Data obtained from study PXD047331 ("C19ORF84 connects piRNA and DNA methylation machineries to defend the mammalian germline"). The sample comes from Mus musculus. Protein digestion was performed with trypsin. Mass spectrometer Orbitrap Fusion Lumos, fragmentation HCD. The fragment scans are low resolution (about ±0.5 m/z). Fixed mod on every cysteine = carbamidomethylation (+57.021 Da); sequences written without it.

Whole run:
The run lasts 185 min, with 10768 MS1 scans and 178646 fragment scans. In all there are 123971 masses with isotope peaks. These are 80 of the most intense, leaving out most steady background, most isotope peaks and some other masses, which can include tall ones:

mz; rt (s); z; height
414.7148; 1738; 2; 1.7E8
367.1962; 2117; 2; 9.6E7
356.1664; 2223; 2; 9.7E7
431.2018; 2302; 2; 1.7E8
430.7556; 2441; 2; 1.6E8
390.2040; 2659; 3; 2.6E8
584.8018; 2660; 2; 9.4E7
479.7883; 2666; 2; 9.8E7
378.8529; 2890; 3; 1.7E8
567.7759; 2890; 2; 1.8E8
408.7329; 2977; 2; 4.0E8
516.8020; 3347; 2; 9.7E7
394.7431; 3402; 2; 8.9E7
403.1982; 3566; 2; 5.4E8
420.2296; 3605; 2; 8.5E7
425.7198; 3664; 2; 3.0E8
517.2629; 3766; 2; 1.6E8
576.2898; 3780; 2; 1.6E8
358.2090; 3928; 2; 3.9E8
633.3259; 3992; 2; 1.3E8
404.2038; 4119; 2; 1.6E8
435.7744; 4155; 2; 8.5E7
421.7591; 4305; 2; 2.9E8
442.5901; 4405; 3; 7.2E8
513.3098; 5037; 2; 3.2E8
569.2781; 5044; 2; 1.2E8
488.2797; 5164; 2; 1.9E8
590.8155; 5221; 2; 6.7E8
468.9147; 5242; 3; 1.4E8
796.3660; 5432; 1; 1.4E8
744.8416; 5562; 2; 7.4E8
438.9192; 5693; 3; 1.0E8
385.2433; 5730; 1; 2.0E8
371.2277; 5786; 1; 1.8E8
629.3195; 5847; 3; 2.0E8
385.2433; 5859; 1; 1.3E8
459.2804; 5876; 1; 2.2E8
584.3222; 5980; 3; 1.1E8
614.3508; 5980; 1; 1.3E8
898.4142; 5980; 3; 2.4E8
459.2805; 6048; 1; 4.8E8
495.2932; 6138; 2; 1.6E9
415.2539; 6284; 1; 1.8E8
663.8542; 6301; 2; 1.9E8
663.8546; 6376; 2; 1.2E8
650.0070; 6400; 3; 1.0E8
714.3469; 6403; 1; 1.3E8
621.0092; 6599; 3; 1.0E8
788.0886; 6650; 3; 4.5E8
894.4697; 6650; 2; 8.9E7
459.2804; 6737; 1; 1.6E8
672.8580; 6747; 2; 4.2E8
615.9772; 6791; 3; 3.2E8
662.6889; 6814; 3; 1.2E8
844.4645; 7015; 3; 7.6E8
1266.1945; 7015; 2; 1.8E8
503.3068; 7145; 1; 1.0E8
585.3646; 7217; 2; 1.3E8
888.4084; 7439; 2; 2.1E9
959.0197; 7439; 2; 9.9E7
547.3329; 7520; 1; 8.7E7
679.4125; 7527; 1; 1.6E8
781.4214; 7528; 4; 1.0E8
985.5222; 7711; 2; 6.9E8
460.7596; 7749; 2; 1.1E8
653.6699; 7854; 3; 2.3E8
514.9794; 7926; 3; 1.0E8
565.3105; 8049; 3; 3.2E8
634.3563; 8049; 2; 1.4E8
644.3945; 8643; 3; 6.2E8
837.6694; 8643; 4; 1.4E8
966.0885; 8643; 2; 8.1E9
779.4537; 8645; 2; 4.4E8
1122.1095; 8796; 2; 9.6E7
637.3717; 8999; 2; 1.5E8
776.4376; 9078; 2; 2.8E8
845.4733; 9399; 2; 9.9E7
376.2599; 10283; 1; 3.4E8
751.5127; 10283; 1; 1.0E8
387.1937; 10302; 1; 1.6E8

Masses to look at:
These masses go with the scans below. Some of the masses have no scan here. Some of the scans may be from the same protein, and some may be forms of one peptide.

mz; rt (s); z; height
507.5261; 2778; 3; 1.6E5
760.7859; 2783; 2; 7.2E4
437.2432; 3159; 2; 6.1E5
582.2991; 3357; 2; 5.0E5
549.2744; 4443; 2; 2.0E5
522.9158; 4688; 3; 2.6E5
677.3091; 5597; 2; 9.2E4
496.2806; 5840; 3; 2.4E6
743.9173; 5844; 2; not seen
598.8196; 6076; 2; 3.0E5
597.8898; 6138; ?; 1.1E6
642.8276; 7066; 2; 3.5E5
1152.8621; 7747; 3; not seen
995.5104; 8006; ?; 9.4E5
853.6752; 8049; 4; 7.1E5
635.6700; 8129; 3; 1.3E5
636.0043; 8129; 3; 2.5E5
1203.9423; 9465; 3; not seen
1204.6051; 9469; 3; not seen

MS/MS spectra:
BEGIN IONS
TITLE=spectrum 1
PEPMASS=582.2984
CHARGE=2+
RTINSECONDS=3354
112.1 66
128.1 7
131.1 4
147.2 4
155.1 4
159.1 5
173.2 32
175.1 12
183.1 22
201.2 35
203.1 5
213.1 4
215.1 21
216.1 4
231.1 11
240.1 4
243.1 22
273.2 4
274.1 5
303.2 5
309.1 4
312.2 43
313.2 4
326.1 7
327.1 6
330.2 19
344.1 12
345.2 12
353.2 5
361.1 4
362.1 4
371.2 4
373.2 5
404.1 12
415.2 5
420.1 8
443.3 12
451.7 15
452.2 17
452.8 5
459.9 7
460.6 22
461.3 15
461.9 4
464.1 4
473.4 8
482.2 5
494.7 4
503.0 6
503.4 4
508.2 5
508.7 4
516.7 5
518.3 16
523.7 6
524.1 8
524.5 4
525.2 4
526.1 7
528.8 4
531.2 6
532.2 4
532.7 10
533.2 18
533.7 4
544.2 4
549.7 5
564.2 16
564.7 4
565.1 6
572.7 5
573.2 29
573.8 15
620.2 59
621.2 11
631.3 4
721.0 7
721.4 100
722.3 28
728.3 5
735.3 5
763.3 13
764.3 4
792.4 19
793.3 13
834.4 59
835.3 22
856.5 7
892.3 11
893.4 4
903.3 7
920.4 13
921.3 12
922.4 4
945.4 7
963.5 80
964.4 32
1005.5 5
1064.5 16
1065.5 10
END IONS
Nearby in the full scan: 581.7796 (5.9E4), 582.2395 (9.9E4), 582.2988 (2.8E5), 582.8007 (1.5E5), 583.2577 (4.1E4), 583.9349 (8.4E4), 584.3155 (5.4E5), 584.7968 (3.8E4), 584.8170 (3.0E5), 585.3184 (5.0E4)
Likeliest peptide: VTELTSETQR
Estimated confidence: confident, 99%
Source protein: Piwi-like protein 4 (Piwil4, Q8CGT6)
Peak identities: y6 (721.4), y8 (963.5), y7 (834.4), y5 (620.2), b3-18 (312.2), b2 (201.2), a2 (173.2), y8 13C (964.4), precursor-18^2 (573.2), y6 13C (722.3), b2-18 (183.1), y7 13C (835.3), b3 (330.2), y4 (533.2), y9 (1064.5), y1 (175.1), y3 (404.1), b4 (443.3), y5 13C (621.2), y9 13C (1065.5), y9^2 (532.7), y8-18^2 (473.4), y8-18 (945.4), a4 (415.2), y2 (303.2), y6^2 (361.1), b5 (544.2), b6 (631.3)

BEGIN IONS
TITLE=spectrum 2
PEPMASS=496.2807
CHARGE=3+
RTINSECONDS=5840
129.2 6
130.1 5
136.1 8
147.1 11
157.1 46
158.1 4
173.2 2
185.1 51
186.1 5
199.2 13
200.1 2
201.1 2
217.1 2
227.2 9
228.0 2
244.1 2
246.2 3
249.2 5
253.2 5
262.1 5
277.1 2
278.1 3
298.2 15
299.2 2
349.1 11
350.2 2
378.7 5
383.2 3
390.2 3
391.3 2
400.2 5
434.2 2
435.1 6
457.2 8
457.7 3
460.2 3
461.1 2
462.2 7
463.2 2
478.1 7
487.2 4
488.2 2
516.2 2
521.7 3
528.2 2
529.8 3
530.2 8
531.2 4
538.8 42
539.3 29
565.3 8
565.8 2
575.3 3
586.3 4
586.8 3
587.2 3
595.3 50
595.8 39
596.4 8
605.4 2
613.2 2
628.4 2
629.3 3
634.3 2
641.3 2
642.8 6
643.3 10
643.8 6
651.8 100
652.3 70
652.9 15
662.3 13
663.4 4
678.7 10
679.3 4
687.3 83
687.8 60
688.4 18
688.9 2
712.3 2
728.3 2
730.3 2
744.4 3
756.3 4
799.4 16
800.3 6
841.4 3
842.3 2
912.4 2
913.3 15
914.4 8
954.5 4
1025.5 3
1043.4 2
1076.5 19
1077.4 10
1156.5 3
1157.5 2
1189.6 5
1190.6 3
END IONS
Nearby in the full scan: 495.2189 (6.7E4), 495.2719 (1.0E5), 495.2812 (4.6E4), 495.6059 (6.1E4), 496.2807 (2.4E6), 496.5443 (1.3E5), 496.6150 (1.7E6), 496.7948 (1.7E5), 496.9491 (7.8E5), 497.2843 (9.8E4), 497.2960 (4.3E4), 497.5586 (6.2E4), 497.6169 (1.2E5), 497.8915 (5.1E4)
Likeliest peptide: IALLYNHSILSDK
Estimated confidence: confident, 99%
Source protein: Piwi-like protein 4 (Piwil4, Q8CGT6)
Peak identities: y11^2 (651.8), y12^2 (687.3), b2 (185.1), y10^2 (595.3), a2 (157.1), y9^2 (538.8), y9 (1076.5), y7 (799.4), y8 (913.3), b3 (298.2), y3 (349.1), y1 (147.1), y9 13C (1077.4), y11-17^2 or y11-18^2 (643.3), y8^2 or b8^2 (457.2), y9-17^2 or y9-18^2 (530.2), y8 13C (914.4), imm. Y (136.1), y4 (462.2), y7 13C (800.3), y7^2 (400.2), y2 (262.1), y10 (1189.6), y5 (575.3), b9 (1025.5), y10 13C (1190.6), y4 13C (463.2), y3 13C (350.2), b8 (912.4)

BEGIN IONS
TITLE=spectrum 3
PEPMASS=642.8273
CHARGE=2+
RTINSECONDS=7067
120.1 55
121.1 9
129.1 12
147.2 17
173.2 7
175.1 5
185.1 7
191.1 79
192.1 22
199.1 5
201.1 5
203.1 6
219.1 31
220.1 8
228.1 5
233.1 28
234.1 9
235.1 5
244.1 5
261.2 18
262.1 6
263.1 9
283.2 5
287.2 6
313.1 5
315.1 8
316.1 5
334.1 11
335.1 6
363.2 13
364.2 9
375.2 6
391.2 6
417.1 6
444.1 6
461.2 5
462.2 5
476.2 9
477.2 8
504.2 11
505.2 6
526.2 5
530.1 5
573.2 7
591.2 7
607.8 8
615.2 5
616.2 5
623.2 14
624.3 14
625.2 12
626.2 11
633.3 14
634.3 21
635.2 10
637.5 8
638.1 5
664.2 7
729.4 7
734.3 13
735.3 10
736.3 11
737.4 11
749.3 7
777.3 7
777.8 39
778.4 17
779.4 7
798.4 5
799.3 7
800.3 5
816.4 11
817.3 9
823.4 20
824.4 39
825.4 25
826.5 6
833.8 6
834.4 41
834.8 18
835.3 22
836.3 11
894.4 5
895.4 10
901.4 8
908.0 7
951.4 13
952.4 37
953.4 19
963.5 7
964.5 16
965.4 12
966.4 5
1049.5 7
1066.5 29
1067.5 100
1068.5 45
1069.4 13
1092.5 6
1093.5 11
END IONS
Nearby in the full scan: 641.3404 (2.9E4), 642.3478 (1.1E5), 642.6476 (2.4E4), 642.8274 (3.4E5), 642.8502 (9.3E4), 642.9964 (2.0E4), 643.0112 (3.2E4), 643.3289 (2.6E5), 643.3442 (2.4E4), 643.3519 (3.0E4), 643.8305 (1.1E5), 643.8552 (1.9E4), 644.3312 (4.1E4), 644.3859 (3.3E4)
Likeliest peptide: AFDGASLFLSEK
Estimated confidence: confident, 99%
Source protein: Piwi-like protein 4 (Piwil4, Q8CGT6)
Peak identities: a2 (191.1), imm. F (120.1), b2 (219.1), y10 (1066.5), y7 (823.4), y1 (147.2), y5 (623.2), y9 (951.4), y3 (363.2), y1-18 (129.1), b3 (334.1), y6 (736.3), y4 (476.2), y10-17 (1049.5), b5-18 (444.1), b4 (391.2), b2-18 (201.1)

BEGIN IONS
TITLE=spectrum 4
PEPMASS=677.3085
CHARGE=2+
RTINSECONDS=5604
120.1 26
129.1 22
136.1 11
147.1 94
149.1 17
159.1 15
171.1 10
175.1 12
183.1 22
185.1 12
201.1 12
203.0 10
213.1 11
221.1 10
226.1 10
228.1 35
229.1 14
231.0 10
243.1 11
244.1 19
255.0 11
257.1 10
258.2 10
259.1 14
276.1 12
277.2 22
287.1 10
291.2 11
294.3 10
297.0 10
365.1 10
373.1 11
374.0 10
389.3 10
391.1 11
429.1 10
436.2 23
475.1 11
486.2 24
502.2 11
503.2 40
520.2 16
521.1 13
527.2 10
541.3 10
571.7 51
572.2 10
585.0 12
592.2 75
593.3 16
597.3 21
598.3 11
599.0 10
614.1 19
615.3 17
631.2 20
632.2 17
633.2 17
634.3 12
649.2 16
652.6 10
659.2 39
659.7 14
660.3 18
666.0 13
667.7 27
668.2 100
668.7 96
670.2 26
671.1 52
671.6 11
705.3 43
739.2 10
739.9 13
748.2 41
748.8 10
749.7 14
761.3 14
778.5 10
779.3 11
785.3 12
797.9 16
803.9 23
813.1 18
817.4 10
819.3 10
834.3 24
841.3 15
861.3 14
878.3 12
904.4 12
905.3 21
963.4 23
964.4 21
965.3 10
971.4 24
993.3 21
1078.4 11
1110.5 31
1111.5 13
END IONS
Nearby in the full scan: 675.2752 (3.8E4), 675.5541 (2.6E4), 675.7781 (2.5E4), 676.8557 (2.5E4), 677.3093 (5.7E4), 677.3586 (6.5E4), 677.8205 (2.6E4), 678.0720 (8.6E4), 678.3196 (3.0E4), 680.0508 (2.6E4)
Likeliest peptide: QDFEELGVCTR
Estimated confidence: confident, 99%
Source protein: Piwi-like protein 4 (Piwil4, Q8CGT6)
Peak identities: precursor-18^2 (668.2), y5 (592.2), y6 (705.3), b4-17 (503.2), y9 (1110.5), imm. F (120.1), y7 (834.3), y3 (436.2), y8 (963.4), b5-18 (631.2), b2 (244.1), b4 (520.2), y5 13C (593.3), b5 (649.2), y2-17 (259.1), y9 13C (1111.5), y2 (276.1), y1 (175.1), b4-18 (502.2), b3-18 (373.1), b3 (391.1), b9 (1078.4), b2-18 (226.1), y7-17 (817.4), b7 (819.3), y2-18 (258.2)

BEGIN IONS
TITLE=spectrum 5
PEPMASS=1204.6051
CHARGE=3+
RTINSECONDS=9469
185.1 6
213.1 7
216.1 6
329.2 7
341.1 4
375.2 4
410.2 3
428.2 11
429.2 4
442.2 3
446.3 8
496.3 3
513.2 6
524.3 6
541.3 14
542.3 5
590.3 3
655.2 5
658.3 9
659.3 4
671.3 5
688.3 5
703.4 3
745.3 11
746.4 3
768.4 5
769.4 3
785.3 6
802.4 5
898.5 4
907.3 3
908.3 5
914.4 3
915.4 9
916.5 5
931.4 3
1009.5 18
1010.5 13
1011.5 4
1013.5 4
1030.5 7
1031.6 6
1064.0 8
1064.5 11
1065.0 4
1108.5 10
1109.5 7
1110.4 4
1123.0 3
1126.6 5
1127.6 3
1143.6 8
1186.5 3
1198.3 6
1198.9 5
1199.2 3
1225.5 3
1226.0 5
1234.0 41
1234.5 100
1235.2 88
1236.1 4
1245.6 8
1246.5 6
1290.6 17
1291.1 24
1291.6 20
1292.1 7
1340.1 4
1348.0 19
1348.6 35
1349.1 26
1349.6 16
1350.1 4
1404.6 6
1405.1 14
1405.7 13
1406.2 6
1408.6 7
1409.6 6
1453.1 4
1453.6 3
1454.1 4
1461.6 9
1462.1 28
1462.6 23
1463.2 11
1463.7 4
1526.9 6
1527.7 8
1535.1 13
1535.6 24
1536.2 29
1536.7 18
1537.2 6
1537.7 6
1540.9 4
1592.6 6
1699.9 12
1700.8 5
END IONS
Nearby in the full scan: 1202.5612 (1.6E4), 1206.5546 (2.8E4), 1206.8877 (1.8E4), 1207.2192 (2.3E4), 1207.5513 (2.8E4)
Likeliest peptide: LVTNLFNLDLPQDWQLYQ[Deamidated]YHVTYSPDLASR at M+1
Estimated confidence: leaning, 75%
Not ruled out: LVTNLFNLDLPQDWQLYQYHVTYSPDLASR at M+2, doubtful, 5%
Source protein: Piwi-like protein 4 (Piwil4, Q8CGT6), if the peptide is right
Peak identities under the best match: y20^2 (1234.5), y22^2 (1348.6), y25^2 (1536.2), y24^2 (1462.1), y21^2 (1291.1), y9 (1009.5), b5 (541.3), y23^2 (1405.1), y9 13C (1010.5), y28^2 (1699.9), y17^2 (1064.5), y7 (745.3), b4 (428.2), y10 (1108.5), b8 (915.4), y6 (658.3), y11 (1245.6), y4 (446.3), b10 (1143.6), b2 (213.1), b9 (1030.5), y12 (1408.6), y10 13C (1109.5), b5-17 (524.3), y12 13C (1409.6), a2 (185.1), b9 13C (1031.6), y11 13C (1246.5), y8 (908.3), b6 (688.3), b5 13C (542.3), b10-17 (1126.6), b8 13C (916.5), b7 (802.4), b9-17 (1013.5), y6 13C (659.3), b4-18 (410.2), y7 13C (746.4), y15^2 (907.3), b10-17 13C (1127.6)

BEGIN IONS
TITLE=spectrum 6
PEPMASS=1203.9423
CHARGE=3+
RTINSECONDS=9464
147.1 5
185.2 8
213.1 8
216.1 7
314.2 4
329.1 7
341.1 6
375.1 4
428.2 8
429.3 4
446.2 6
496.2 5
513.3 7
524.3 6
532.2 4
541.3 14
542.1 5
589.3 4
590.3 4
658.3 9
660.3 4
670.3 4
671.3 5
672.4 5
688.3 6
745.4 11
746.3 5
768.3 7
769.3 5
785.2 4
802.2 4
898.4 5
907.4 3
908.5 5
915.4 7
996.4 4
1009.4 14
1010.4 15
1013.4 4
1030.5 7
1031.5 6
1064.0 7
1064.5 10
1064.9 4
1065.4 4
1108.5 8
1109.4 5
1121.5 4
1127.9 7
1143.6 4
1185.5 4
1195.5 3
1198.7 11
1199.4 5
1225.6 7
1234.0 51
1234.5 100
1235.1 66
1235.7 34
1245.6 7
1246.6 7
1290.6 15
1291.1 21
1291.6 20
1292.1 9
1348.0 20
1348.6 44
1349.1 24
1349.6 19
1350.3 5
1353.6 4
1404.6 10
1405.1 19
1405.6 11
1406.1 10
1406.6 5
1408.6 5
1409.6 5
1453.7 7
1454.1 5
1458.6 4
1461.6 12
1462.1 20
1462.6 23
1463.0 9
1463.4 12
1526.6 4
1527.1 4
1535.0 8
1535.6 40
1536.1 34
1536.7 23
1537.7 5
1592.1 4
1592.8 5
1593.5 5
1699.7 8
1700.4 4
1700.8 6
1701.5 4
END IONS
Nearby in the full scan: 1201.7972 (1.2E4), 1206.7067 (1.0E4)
Likeliest peptide: LVTNLFNLDLPQDWQLYQYHVTYSPDLASR
Estimated confidence: confident, 99%
Source protein: Piwi-like protein 4 (Piwil4, Q8CGT6)
Peak identities: y20^2 (1234.5), y22^2 (1348.6), y25^2 (1535.6), y21^2 (1291.1), y24^2 (1462.1), y23^2 (1405.1), b5 (541.3), y9 (1009.4), y7 (745.4), y17^2 (1064.5), y6 (658.3), y14 (1699.7), a2 (185.2), y10 (1108.5), b2 (213.1), b8 (915.4), b9 (1030.5), y11 (1245.6), b5-17 (524.3), b6 (688.3), y4 (446.2), y8 (908.5), y10 13C (1109.4), b5 13C (542.1), y7 13C (746.3), y12 (1408.6), b6-17 (671.3), y18^2 (1121.5), b10 (1143.6), b6-18 (670.3), b3 (314.2), y19^2 (1185.5)

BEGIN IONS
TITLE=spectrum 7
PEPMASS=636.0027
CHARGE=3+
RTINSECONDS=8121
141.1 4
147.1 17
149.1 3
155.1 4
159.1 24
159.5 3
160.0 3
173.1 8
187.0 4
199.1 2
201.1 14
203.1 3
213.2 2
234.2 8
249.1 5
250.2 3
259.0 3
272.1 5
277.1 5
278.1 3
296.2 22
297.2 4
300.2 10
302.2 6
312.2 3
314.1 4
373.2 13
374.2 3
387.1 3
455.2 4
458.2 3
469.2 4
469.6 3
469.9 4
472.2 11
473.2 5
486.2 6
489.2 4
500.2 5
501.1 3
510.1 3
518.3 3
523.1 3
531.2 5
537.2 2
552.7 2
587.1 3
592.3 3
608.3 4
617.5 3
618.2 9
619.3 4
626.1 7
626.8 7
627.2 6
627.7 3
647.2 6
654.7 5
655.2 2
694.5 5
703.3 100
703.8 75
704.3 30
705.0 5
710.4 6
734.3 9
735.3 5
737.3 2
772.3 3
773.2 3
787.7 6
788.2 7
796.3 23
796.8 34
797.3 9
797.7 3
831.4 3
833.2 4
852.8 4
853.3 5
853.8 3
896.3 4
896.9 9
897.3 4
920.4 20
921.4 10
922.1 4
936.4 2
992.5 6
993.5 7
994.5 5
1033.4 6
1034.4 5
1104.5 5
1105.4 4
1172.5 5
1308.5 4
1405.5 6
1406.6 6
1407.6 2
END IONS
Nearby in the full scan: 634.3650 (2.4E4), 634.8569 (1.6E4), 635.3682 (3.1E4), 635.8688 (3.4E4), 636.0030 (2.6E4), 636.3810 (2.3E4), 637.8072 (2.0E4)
Likeliest peptide: LSLWPGFAISVSHFESK at M+1
Estimated confidence: confident, 99%
Source protein: Piwi-like protein 4 (Piwil4, Q8CGT6)
Peak identities: y13^2 (703.3), y14^2 (796.8), imm. W (159.1), b3-18 (296.2), y8 (920.4), y1 (147.1), b2 (201.1), a4 (472.2), y8 13C (921.4), y6 (734.3), y16^2 (896.9), y2 (234.2), a2 (173.1), y5 (647.2), y10 (1104.5), y6 13C (735.3), b3 (314.1)

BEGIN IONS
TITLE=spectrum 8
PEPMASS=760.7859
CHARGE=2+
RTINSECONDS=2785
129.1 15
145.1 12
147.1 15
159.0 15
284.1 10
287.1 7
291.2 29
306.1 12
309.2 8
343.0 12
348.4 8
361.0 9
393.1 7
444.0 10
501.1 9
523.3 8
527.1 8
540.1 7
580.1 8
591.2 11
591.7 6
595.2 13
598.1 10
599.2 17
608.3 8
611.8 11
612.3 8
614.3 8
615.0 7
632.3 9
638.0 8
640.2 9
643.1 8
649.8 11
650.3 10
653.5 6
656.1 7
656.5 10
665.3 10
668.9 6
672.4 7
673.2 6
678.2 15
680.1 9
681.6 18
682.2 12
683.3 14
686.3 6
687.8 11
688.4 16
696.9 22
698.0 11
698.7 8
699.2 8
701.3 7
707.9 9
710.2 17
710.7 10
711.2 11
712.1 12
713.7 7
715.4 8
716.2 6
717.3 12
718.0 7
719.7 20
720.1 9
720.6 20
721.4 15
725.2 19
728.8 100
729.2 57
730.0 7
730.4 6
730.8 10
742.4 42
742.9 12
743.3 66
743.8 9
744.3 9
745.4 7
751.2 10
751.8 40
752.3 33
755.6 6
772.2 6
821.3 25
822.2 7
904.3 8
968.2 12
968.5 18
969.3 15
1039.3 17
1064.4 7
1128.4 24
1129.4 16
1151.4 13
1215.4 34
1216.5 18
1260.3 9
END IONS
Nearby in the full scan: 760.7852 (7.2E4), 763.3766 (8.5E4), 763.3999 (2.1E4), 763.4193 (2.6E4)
Likeliest peptide: TGM[Oxidation]SCFTEM[Oxidation]CHK
Estimated confidence: confident, 99%
Source protein: Piwi-like protein 4 (Piwil4, Q8CGT6)
Peak identities: precursor-18^2 (751.8), y9 (1215.4), y6 (821.3), y8 (1128.4), y9 13C (1216.5), y7 (968.5), y8 13C (1129.4), y1-18 (129.1), y1 (147.1), b2 (159.0), b6-18 (682.2), b3 (306.1), y4 (591.2), y2 (284.1), y9^2 (608.3), y6 13C (822.2), y11-18^2 (701.3), b4 (393.1)

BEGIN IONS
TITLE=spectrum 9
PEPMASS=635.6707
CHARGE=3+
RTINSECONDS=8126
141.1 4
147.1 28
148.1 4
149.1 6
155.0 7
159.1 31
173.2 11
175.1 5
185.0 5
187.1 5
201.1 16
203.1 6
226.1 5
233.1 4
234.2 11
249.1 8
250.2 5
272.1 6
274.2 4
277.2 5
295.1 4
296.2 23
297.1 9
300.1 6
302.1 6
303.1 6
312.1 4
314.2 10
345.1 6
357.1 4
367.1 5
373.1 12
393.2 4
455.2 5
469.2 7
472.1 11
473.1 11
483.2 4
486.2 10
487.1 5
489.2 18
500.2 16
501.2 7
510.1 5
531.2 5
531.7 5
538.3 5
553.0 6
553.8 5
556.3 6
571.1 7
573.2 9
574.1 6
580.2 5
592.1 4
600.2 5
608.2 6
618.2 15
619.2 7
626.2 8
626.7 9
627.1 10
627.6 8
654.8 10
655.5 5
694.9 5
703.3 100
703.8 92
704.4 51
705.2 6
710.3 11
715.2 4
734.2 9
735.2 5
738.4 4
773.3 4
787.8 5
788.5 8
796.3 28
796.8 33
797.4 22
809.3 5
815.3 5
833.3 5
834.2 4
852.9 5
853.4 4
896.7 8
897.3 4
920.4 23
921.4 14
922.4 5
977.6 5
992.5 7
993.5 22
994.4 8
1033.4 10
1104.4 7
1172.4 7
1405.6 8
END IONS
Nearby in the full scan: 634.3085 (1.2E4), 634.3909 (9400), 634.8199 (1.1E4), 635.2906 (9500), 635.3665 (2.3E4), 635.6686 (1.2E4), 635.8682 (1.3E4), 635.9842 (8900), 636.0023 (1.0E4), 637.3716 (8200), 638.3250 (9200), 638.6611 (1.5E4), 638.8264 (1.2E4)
Likeliest peptide: LSLWPGFAISVSHFESK
Estimated confidence: confident, 99%
Source protein: Piwi-like protein 4 (Piwil4, Q8CGT6)
Peak identities: y13^2 (703.3), y14^2 (796.8), imm. W (159.1), y1 (147.1), b3-18 (296.2), y8 (920.4), b2 (201.1), b4 (500.2), y8 13C (921.4), y2 (234.2), y9 (1033.4), b3 (314.2), y12^2 (654.8), y11^2 (626.7), y6 (734.2), y16^2 (896.7), y13 (1405.6), y10 (1104.4), b4 13C (501.2), y10^2 (553.0), y7 (833.3), y15^2 (852.9), y6 13C (735.2), y4 (510.1)

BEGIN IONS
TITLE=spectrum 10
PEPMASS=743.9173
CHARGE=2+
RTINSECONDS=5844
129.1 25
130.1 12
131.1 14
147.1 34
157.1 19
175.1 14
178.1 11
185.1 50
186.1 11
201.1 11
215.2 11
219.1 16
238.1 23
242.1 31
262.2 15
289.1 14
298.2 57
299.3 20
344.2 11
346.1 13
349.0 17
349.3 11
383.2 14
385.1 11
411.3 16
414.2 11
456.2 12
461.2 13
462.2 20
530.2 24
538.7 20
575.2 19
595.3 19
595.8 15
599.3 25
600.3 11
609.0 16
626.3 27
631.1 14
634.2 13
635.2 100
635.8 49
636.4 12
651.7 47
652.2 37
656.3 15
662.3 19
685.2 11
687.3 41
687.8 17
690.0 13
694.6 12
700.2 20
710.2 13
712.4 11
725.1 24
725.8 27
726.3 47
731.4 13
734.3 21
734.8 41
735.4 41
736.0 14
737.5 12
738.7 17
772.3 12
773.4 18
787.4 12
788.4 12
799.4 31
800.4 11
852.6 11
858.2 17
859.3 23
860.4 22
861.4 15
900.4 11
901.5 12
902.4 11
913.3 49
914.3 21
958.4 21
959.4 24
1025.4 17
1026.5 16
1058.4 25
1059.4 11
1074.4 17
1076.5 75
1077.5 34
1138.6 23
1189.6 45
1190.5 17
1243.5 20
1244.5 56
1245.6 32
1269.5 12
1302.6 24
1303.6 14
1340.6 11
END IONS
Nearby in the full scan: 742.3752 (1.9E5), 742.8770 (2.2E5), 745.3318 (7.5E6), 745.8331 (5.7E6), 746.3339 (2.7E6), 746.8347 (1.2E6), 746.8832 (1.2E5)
Same neutral mass as scan 2, in a different charge state and at about the same time. Shared peaks include scan 2's y7, y8, y9, y9^2, y10, y10^2, y11^2 and y12^2.
Likeliest peptide: IALLYNHSILSDK
Estimated confidence: confident, 99%
Source protein: Piwi-like protein 4 (Piwil4, Q8CGT6)
Peak identities: y9 (1076.5), b3 (298.2), b2 (185.1), y8 (913.3), y11^2 (651.7), y10 (1189.6), precursor-18^2 (734.8), y12^2 (687.3), y1 (147.1), y9 13C (1077.5), y7 (799.4), y1-18 (129.1), y11 (1302.6), b10 (1138.6), y8 13C (914.3), y4 (462.2), y9^2 (538.7), y10^2 (595.3), y6 (662.3), y5 (575.2), a2 (157.1), y10 13C (1190.5), b4 (411.3), y2 (262.2), a4 (383.2), y11 13C (1303.6), b12 (1340.6), y7 13C (800.4)

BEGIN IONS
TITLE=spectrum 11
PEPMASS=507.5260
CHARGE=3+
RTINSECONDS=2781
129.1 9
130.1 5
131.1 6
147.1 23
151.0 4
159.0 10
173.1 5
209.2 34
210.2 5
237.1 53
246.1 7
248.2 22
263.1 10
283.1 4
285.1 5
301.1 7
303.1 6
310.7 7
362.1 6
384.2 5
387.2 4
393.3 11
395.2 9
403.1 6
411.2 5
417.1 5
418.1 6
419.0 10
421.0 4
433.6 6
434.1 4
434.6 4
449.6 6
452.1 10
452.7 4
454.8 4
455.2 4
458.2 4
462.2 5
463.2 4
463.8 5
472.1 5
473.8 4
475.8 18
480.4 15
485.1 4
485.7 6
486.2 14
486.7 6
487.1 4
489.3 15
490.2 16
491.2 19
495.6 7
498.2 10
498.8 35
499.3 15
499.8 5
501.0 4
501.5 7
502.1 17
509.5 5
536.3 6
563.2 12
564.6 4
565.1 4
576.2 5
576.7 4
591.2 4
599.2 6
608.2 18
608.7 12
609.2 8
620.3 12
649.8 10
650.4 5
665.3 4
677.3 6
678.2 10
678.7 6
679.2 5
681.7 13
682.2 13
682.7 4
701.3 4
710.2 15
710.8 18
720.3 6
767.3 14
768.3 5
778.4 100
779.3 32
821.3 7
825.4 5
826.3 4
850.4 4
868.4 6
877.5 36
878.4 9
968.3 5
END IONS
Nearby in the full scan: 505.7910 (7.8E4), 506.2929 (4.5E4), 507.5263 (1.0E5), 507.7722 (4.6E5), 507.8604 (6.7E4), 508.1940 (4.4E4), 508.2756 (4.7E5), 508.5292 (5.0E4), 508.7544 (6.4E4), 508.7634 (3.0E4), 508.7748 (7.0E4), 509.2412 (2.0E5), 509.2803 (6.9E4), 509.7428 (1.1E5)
Same neutral mass as scan 8, at another charge and at about the same time. The peaks in common include scan 8's b2, b4, y1, y4, y6, y7 and y9^2.
Likeliest peptide: TGM[Oxidation]SCFTEM[Oxidation]CHK
Estimated confidence: confident, 99%
Source protein: Piwi-like protein 4 (Piwil4, Q8CGT6)
Peak identities: y1 (147.1), y9^2 (608.2), y7-18^2 (475.8), y11^2 (710.2), y10^2 (681.7), b4 (393.3), b2 (159.0), y1-18 (129.1), y6 (821.3), a2 (131.1), y5 (720.3), y7 (968.3), y4 (591.2)

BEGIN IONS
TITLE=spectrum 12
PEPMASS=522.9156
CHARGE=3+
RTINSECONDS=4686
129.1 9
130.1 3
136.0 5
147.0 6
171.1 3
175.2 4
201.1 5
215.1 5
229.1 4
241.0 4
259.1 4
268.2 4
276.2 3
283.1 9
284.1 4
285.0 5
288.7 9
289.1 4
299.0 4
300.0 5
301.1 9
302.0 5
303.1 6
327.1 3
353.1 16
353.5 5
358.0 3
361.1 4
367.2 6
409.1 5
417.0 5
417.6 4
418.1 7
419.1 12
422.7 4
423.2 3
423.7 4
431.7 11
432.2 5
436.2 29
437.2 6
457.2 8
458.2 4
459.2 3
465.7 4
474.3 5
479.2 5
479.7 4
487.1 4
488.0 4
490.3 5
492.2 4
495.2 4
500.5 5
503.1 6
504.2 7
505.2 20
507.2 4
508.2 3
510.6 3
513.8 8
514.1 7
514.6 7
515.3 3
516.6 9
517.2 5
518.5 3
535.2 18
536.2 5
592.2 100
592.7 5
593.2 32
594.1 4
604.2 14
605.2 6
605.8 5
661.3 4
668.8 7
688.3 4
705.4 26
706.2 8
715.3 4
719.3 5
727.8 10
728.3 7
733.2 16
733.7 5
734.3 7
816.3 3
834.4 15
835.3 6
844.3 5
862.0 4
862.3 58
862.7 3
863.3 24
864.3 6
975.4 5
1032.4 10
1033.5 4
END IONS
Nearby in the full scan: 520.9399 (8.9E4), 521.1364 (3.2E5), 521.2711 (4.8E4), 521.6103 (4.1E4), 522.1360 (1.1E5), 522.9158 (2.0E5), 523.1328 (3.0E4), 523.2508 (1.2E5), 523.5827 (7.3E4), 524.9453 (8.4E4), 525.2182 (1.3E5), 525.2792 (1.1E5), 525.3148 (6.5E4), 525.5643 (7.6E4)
Relative to scan 4, the neutral mass is about 213.12 Da heavier. The peaks in common include scan 4's y2, y3, y5, y6 and y7. Shifted by that mass: scan 4's b2 to 457.2 (b4 here), b3 to 604.2 (b5 here), b4 to 733.2 (b6 here), b5 to 862.3 (b7 here), b7 to 1032.4 (b9 here).
Likeliest peptide: GRQDFEELGVCTR
Estimated confidence: confident, 99%
Source protein: Piwi-like protein 4 (Piwil4, Q8CGT6)
Peak identities: y5 (592.2), b7 (862.3), y3 (436.2), y6 (705.4), y4 (535.2), y6^2 (353.1), b6 (733.2), y7 (834.4), b5 (604.2), y3-17 (419.1), b7^2 (431.7), b9 (1032.4), b4 (457.2), y6 13C (706.2), b5 13C (605.2), y3 13C (437.2), y7 13C (835.3), y4 13C (536.2), b8 (975.4), b9 13C (1033.5), y2 (276.2)

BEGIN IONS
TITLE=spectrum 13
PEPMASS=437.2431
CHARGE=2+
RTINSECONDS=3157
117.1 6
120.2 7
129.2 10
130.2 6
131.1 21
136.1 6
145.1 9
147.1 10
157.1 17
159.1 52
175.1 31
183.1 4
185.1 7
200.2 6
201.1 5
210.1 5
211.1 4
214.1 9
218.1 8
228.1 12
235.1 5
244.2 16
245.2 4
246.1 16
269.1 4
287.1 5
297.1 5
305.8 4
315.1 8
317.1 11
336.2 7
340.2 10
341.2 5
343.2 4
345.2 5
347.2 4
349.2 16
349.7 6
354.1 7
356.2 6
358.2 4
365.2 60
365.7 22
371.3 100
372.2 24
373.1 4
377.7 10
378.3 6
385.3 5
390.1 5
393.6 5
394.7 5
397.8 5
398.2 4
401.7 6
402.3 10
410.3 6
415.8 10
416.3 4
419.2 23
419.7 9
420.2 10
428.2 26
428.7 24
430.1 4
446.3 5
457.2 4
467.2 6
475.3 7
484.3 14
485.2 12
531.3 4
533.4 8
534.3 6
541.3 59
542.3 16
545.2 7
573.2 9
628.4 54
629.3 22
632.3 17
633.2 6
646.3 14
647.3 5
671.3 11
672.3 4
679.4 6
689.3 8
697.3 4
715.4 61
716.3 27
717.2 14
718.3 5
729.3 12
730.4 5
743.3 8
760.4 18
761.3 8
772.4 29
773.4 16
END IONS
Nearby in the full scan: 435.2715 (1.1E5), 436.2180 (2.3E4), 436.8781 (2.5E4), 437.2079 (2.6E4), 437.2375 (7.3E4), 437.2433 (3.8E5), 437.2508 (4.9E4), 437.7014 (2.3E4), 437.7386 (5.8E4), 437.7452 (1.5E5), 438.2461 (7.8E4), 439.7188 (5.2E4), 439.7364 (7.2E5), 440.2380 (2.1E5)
Likeliest peptide: TGSSGIPVR
Estimated confidence: confident, 99%
Source protein: Piwi-like protein 4 (Piwil4, Q8CGT6)
Peak identities: y3 (371.3), y7 (715.4), y5 (541.3), y6 (628.4), b2 (159.1), y1 (175.1), y8 (772.4), y7 13C (716.3), precursor-18^2 (428.2), y6 13C (629.3), a2 (131.1), y1-18 (157.1), y5 13C (542.3), y8 13C (773.4), b3 (246.1), y4 (484.3), b3-18 (228.1), a3 (218.1), b4-18 (315.1), b5 (390.1)

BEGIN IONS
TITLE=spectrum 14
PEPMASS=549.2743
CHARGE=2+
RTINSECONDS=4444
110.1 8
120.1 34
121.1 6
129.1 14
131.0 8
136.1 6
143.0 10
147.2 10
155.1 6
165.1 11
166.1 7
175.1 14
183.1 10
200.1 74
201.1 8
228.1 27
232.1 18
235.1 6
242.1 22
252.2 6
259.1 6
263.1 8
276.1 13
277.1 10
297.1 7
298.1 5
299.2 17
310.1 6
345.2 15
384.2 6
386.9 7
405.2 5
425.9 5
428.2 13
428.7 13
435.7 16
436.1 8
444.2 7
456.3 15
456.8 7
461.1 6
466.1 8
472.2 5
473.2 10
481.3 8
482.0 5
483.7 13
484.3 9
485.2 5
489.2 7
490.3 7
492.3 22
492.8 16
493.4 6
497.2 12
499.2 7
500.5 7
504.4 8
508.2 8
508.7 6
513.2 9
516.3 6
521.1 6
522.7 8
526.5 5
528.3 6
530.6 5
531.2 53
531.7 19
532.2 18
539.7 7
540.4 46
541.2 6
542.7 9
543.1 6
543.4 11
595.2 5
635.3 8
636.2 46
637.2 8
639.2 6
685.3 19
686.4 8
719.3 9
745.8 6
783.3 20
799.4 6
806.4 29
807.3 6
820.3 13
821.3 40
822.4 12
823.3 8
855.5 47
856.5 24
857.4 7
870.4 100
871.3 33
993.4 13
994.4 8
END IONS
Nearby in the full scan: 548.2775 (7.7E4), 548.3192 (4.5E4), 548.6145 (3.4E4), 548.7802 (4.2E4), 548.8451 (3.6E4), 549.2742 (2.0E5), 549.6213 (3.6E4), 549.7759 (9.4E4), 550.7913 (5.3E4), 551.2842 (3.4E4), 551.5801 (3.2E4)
Likeliest peptide: NLSM[Oxidation]YQIGR
Estimated confidence: confident, 99%
Source protein: Piwi-like protein 4 (Piwil4, Q8CGT6)
Peak identities: y7 (870.4), a2 (200.1), precursor-18^2 (540.4), y5 (636.2), y7 13C (871.3), b2 (228.1), y8^2 (492.3), y6 (783.3), y2 (232.1), y7^2 (435.7), y3 (345.2), y1 (175.1), y4 (473.2), y5 13C (637.2), b4-18 (444.2), b3-18 (297.1), imm. Y (136.1)

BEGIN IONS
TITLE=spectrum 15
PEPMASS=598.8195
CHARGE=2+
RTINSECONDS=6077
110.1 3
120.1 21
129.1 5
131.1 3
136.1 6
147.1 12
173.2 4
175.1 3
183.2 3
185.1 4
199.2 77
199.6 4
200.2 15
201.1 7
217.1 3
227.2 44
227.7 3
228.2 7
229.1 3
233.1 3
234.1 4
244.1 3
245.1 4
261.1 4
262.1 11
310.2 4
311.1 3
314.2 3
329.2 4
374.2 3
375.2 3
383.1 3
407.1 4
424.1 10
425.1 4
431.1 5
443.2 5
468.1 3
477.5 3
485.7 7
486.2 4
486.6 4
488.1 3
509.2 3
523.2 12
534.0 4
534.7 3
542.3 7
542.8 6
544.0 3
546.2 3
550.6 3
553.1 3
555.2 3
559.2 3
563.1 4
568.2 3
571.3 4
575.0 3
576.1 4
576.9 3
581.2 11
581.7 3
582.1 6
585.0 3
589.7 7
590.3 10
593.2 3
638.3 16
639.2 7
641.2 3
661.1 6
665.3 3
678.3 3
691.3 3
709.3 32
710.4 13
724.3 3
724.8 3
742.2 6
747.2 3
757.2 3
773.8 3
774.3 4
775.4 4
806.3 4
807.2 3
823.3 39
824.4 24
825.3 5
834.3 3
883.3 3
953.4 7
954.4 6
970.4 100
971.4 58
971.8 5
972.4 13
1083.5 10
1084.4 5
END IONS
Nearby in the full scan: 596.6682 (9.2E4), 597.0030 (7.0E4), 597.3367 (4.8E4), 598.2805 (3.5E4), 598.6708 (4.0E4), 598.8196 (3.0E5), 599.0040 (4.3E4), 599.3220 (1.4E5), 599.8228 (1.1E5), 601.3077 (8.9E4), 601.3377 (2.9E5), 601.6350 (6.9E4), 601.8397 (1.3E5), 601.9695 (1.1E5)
Likeliest peptide: LLFNADVNYK
Estimated confidence: confident, 99%
Source protein: Piwi-like protein 4 (Piwil4, Q8CGT6)
Peak identities: y8 (970.4), a2 (199.2), y8 13C (971.4), b2 (227.2), y7 (823.3), y6 (709.3), y7 13C (824.4), imm. F (120.1), y5 (638.3), y6 13C (710.4), y1 (147.1), y4 (523.2), y9 (1083.5), y3 (424.1), y8-17 (953.4), y5 13C (639.2), y9 13C (1084.4), y3-17 (407.1), y3 13C (425.1), y7-17 (806.3), y2 (310.2), b5 (559.2), y6-18 (691.3), b3 (374.2)

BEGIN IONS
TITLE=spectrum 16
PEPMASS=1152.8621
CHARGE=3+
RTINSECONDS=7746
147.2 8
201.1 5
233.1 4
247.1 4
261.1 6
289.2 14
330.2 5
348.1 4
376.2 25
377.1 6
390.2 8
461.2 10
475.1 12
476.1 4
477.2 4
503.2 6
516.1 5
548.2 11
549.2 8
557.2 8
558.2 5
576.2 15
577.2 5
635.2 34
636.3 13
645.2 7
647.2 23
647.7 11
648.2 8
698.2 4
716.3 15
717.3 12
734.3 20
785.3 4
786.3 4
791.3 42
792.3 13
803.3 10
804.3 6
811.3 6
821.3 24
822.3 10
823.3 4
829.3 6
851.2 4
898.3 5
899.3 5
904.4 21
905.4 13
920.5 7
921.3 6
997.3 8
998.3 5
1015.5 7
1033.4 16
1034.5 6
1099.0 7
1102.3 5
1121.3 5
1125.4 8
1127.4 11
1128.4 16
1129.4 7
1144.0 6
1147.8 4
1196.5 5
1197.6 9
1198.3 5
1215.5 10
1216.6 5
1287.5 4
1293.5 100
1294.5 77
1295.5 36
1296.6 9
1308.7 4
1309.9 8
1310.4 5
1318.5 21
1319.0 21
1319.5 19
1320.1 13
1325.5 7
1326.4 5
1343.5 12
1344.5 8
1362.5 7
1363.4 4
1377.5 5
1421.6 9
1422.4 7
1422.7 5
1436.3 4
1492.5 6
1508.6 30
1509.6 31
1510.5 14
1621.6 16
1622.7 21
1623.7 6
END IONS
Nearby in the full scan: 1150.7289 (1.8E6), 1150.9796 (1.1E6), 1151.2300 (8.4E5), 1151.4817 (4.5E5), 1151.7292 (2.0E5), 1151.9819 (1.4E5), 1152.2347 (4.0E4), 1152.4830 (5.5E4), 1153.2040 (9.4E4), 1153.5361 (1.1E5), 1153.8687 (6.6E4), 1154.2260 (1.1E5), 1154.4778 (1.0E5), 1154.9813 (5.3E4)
Likeliest peptide: DLM[Oxidation]VTSASPGDSEAGGGTSVISQPYELGVSSGDGGR
Estimated confidence: confident, 99%
Source protein: Piwi-like protein 4 (Piwil4, Q8CGT6)
Peak identities: y13 (1293.5), y13 13C (1294.5), y9 (791.3), y7 (635.2), y15 13C (1509.6), y15 (1508.6), b3 (376.2), b8 (821.3), y13^2 (647.2), y10 (904.4), y28^2 (1319.0), y8 or b7 (734.3), y11 (1033.4), y16 (1621.6), b5 (576.2), b7-18 or y8-18 (716.3), y3 (289.2), y10 13C (905.4), y7 13C (636.3), y9 13C (792.3), b4 (475.1), y6 (548.2), b8-18 (803.3), b8 13C (822.3), y5 (461.2), y14 (1421.6), b6-18 (645.2), y11-18 (1015.5), y14 13C (1422.4), y11 13C (1034.5), b8-18 13C (804.3), b3 13C (377.1), y12 (1196.5), b5 13C (577.2), b14 (1377.5), a2 (201.1), a3 (348.1), b4 13C (476.1)

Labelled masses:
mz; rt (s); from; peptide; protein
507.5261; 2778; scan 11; TGM[Oxidation]SCFTEM[Oxidation]CHK; Piwil4
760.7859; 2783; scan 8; TGM[Oxidation]SCFTEM[Oxidation]CHK; Piwil4
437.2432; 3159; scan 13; TGSSGIPVR; Piwil4
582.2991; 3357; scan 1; VTELTSETQR; Piwil4
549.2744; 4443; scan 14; NLSM[Oxidation]YQIGR; Piwil4
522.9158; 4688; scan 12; GRQDFEELGVCTR; Piwil4
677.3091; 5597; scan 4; QDFEELGVCTR; Piwil4
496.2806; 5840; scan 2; IALLYNHSILSDK; Piwil4
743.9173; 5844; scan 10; IALLYNHSILSDK; Piwil4
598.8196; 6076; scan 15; LLFNADVNYK; Piwil4
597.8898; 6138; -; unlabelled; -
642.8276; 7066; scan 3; AFDGASLFLSEK; Piwil4
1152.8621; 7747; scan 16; DLM[Oxidation]VTSASPGDSEAGGGTSVISQPYELGVSSGDGGR; Piwil4
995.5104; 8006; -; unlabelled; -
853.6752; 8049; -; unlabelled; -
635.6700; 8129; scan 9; LSLWPGFAISVSHFESK; Piwil4
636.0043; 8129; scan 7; LSLWPGFAISVSHFESK at M+1; Piwil4
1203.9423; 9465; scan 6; LVTNLFNLDLPQDWQLYQYHVTYSPDLASR; Piwil4
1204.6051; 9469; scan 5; LVTNLFNLDLPQDWQLYQ[Deamidated]YHVTYSPDLASR at M+1 (uncertain); Piwil4, if the peptide is right

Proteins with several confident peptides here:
- Scans 1, 2, 3, 4, 6, 7, 8, 9, 10, 11, 12, 13, 14, 15 and 16: 12 peptides of Piwi-like protein 4 (Piwil4, Q8CGT6). These scans cover residues 27-62, 71-83, 94-132, 136-148, 151-162, 167-176, 211-219, 235-261 and 279-290 of its 848 residues. Scan 5 may belong here too.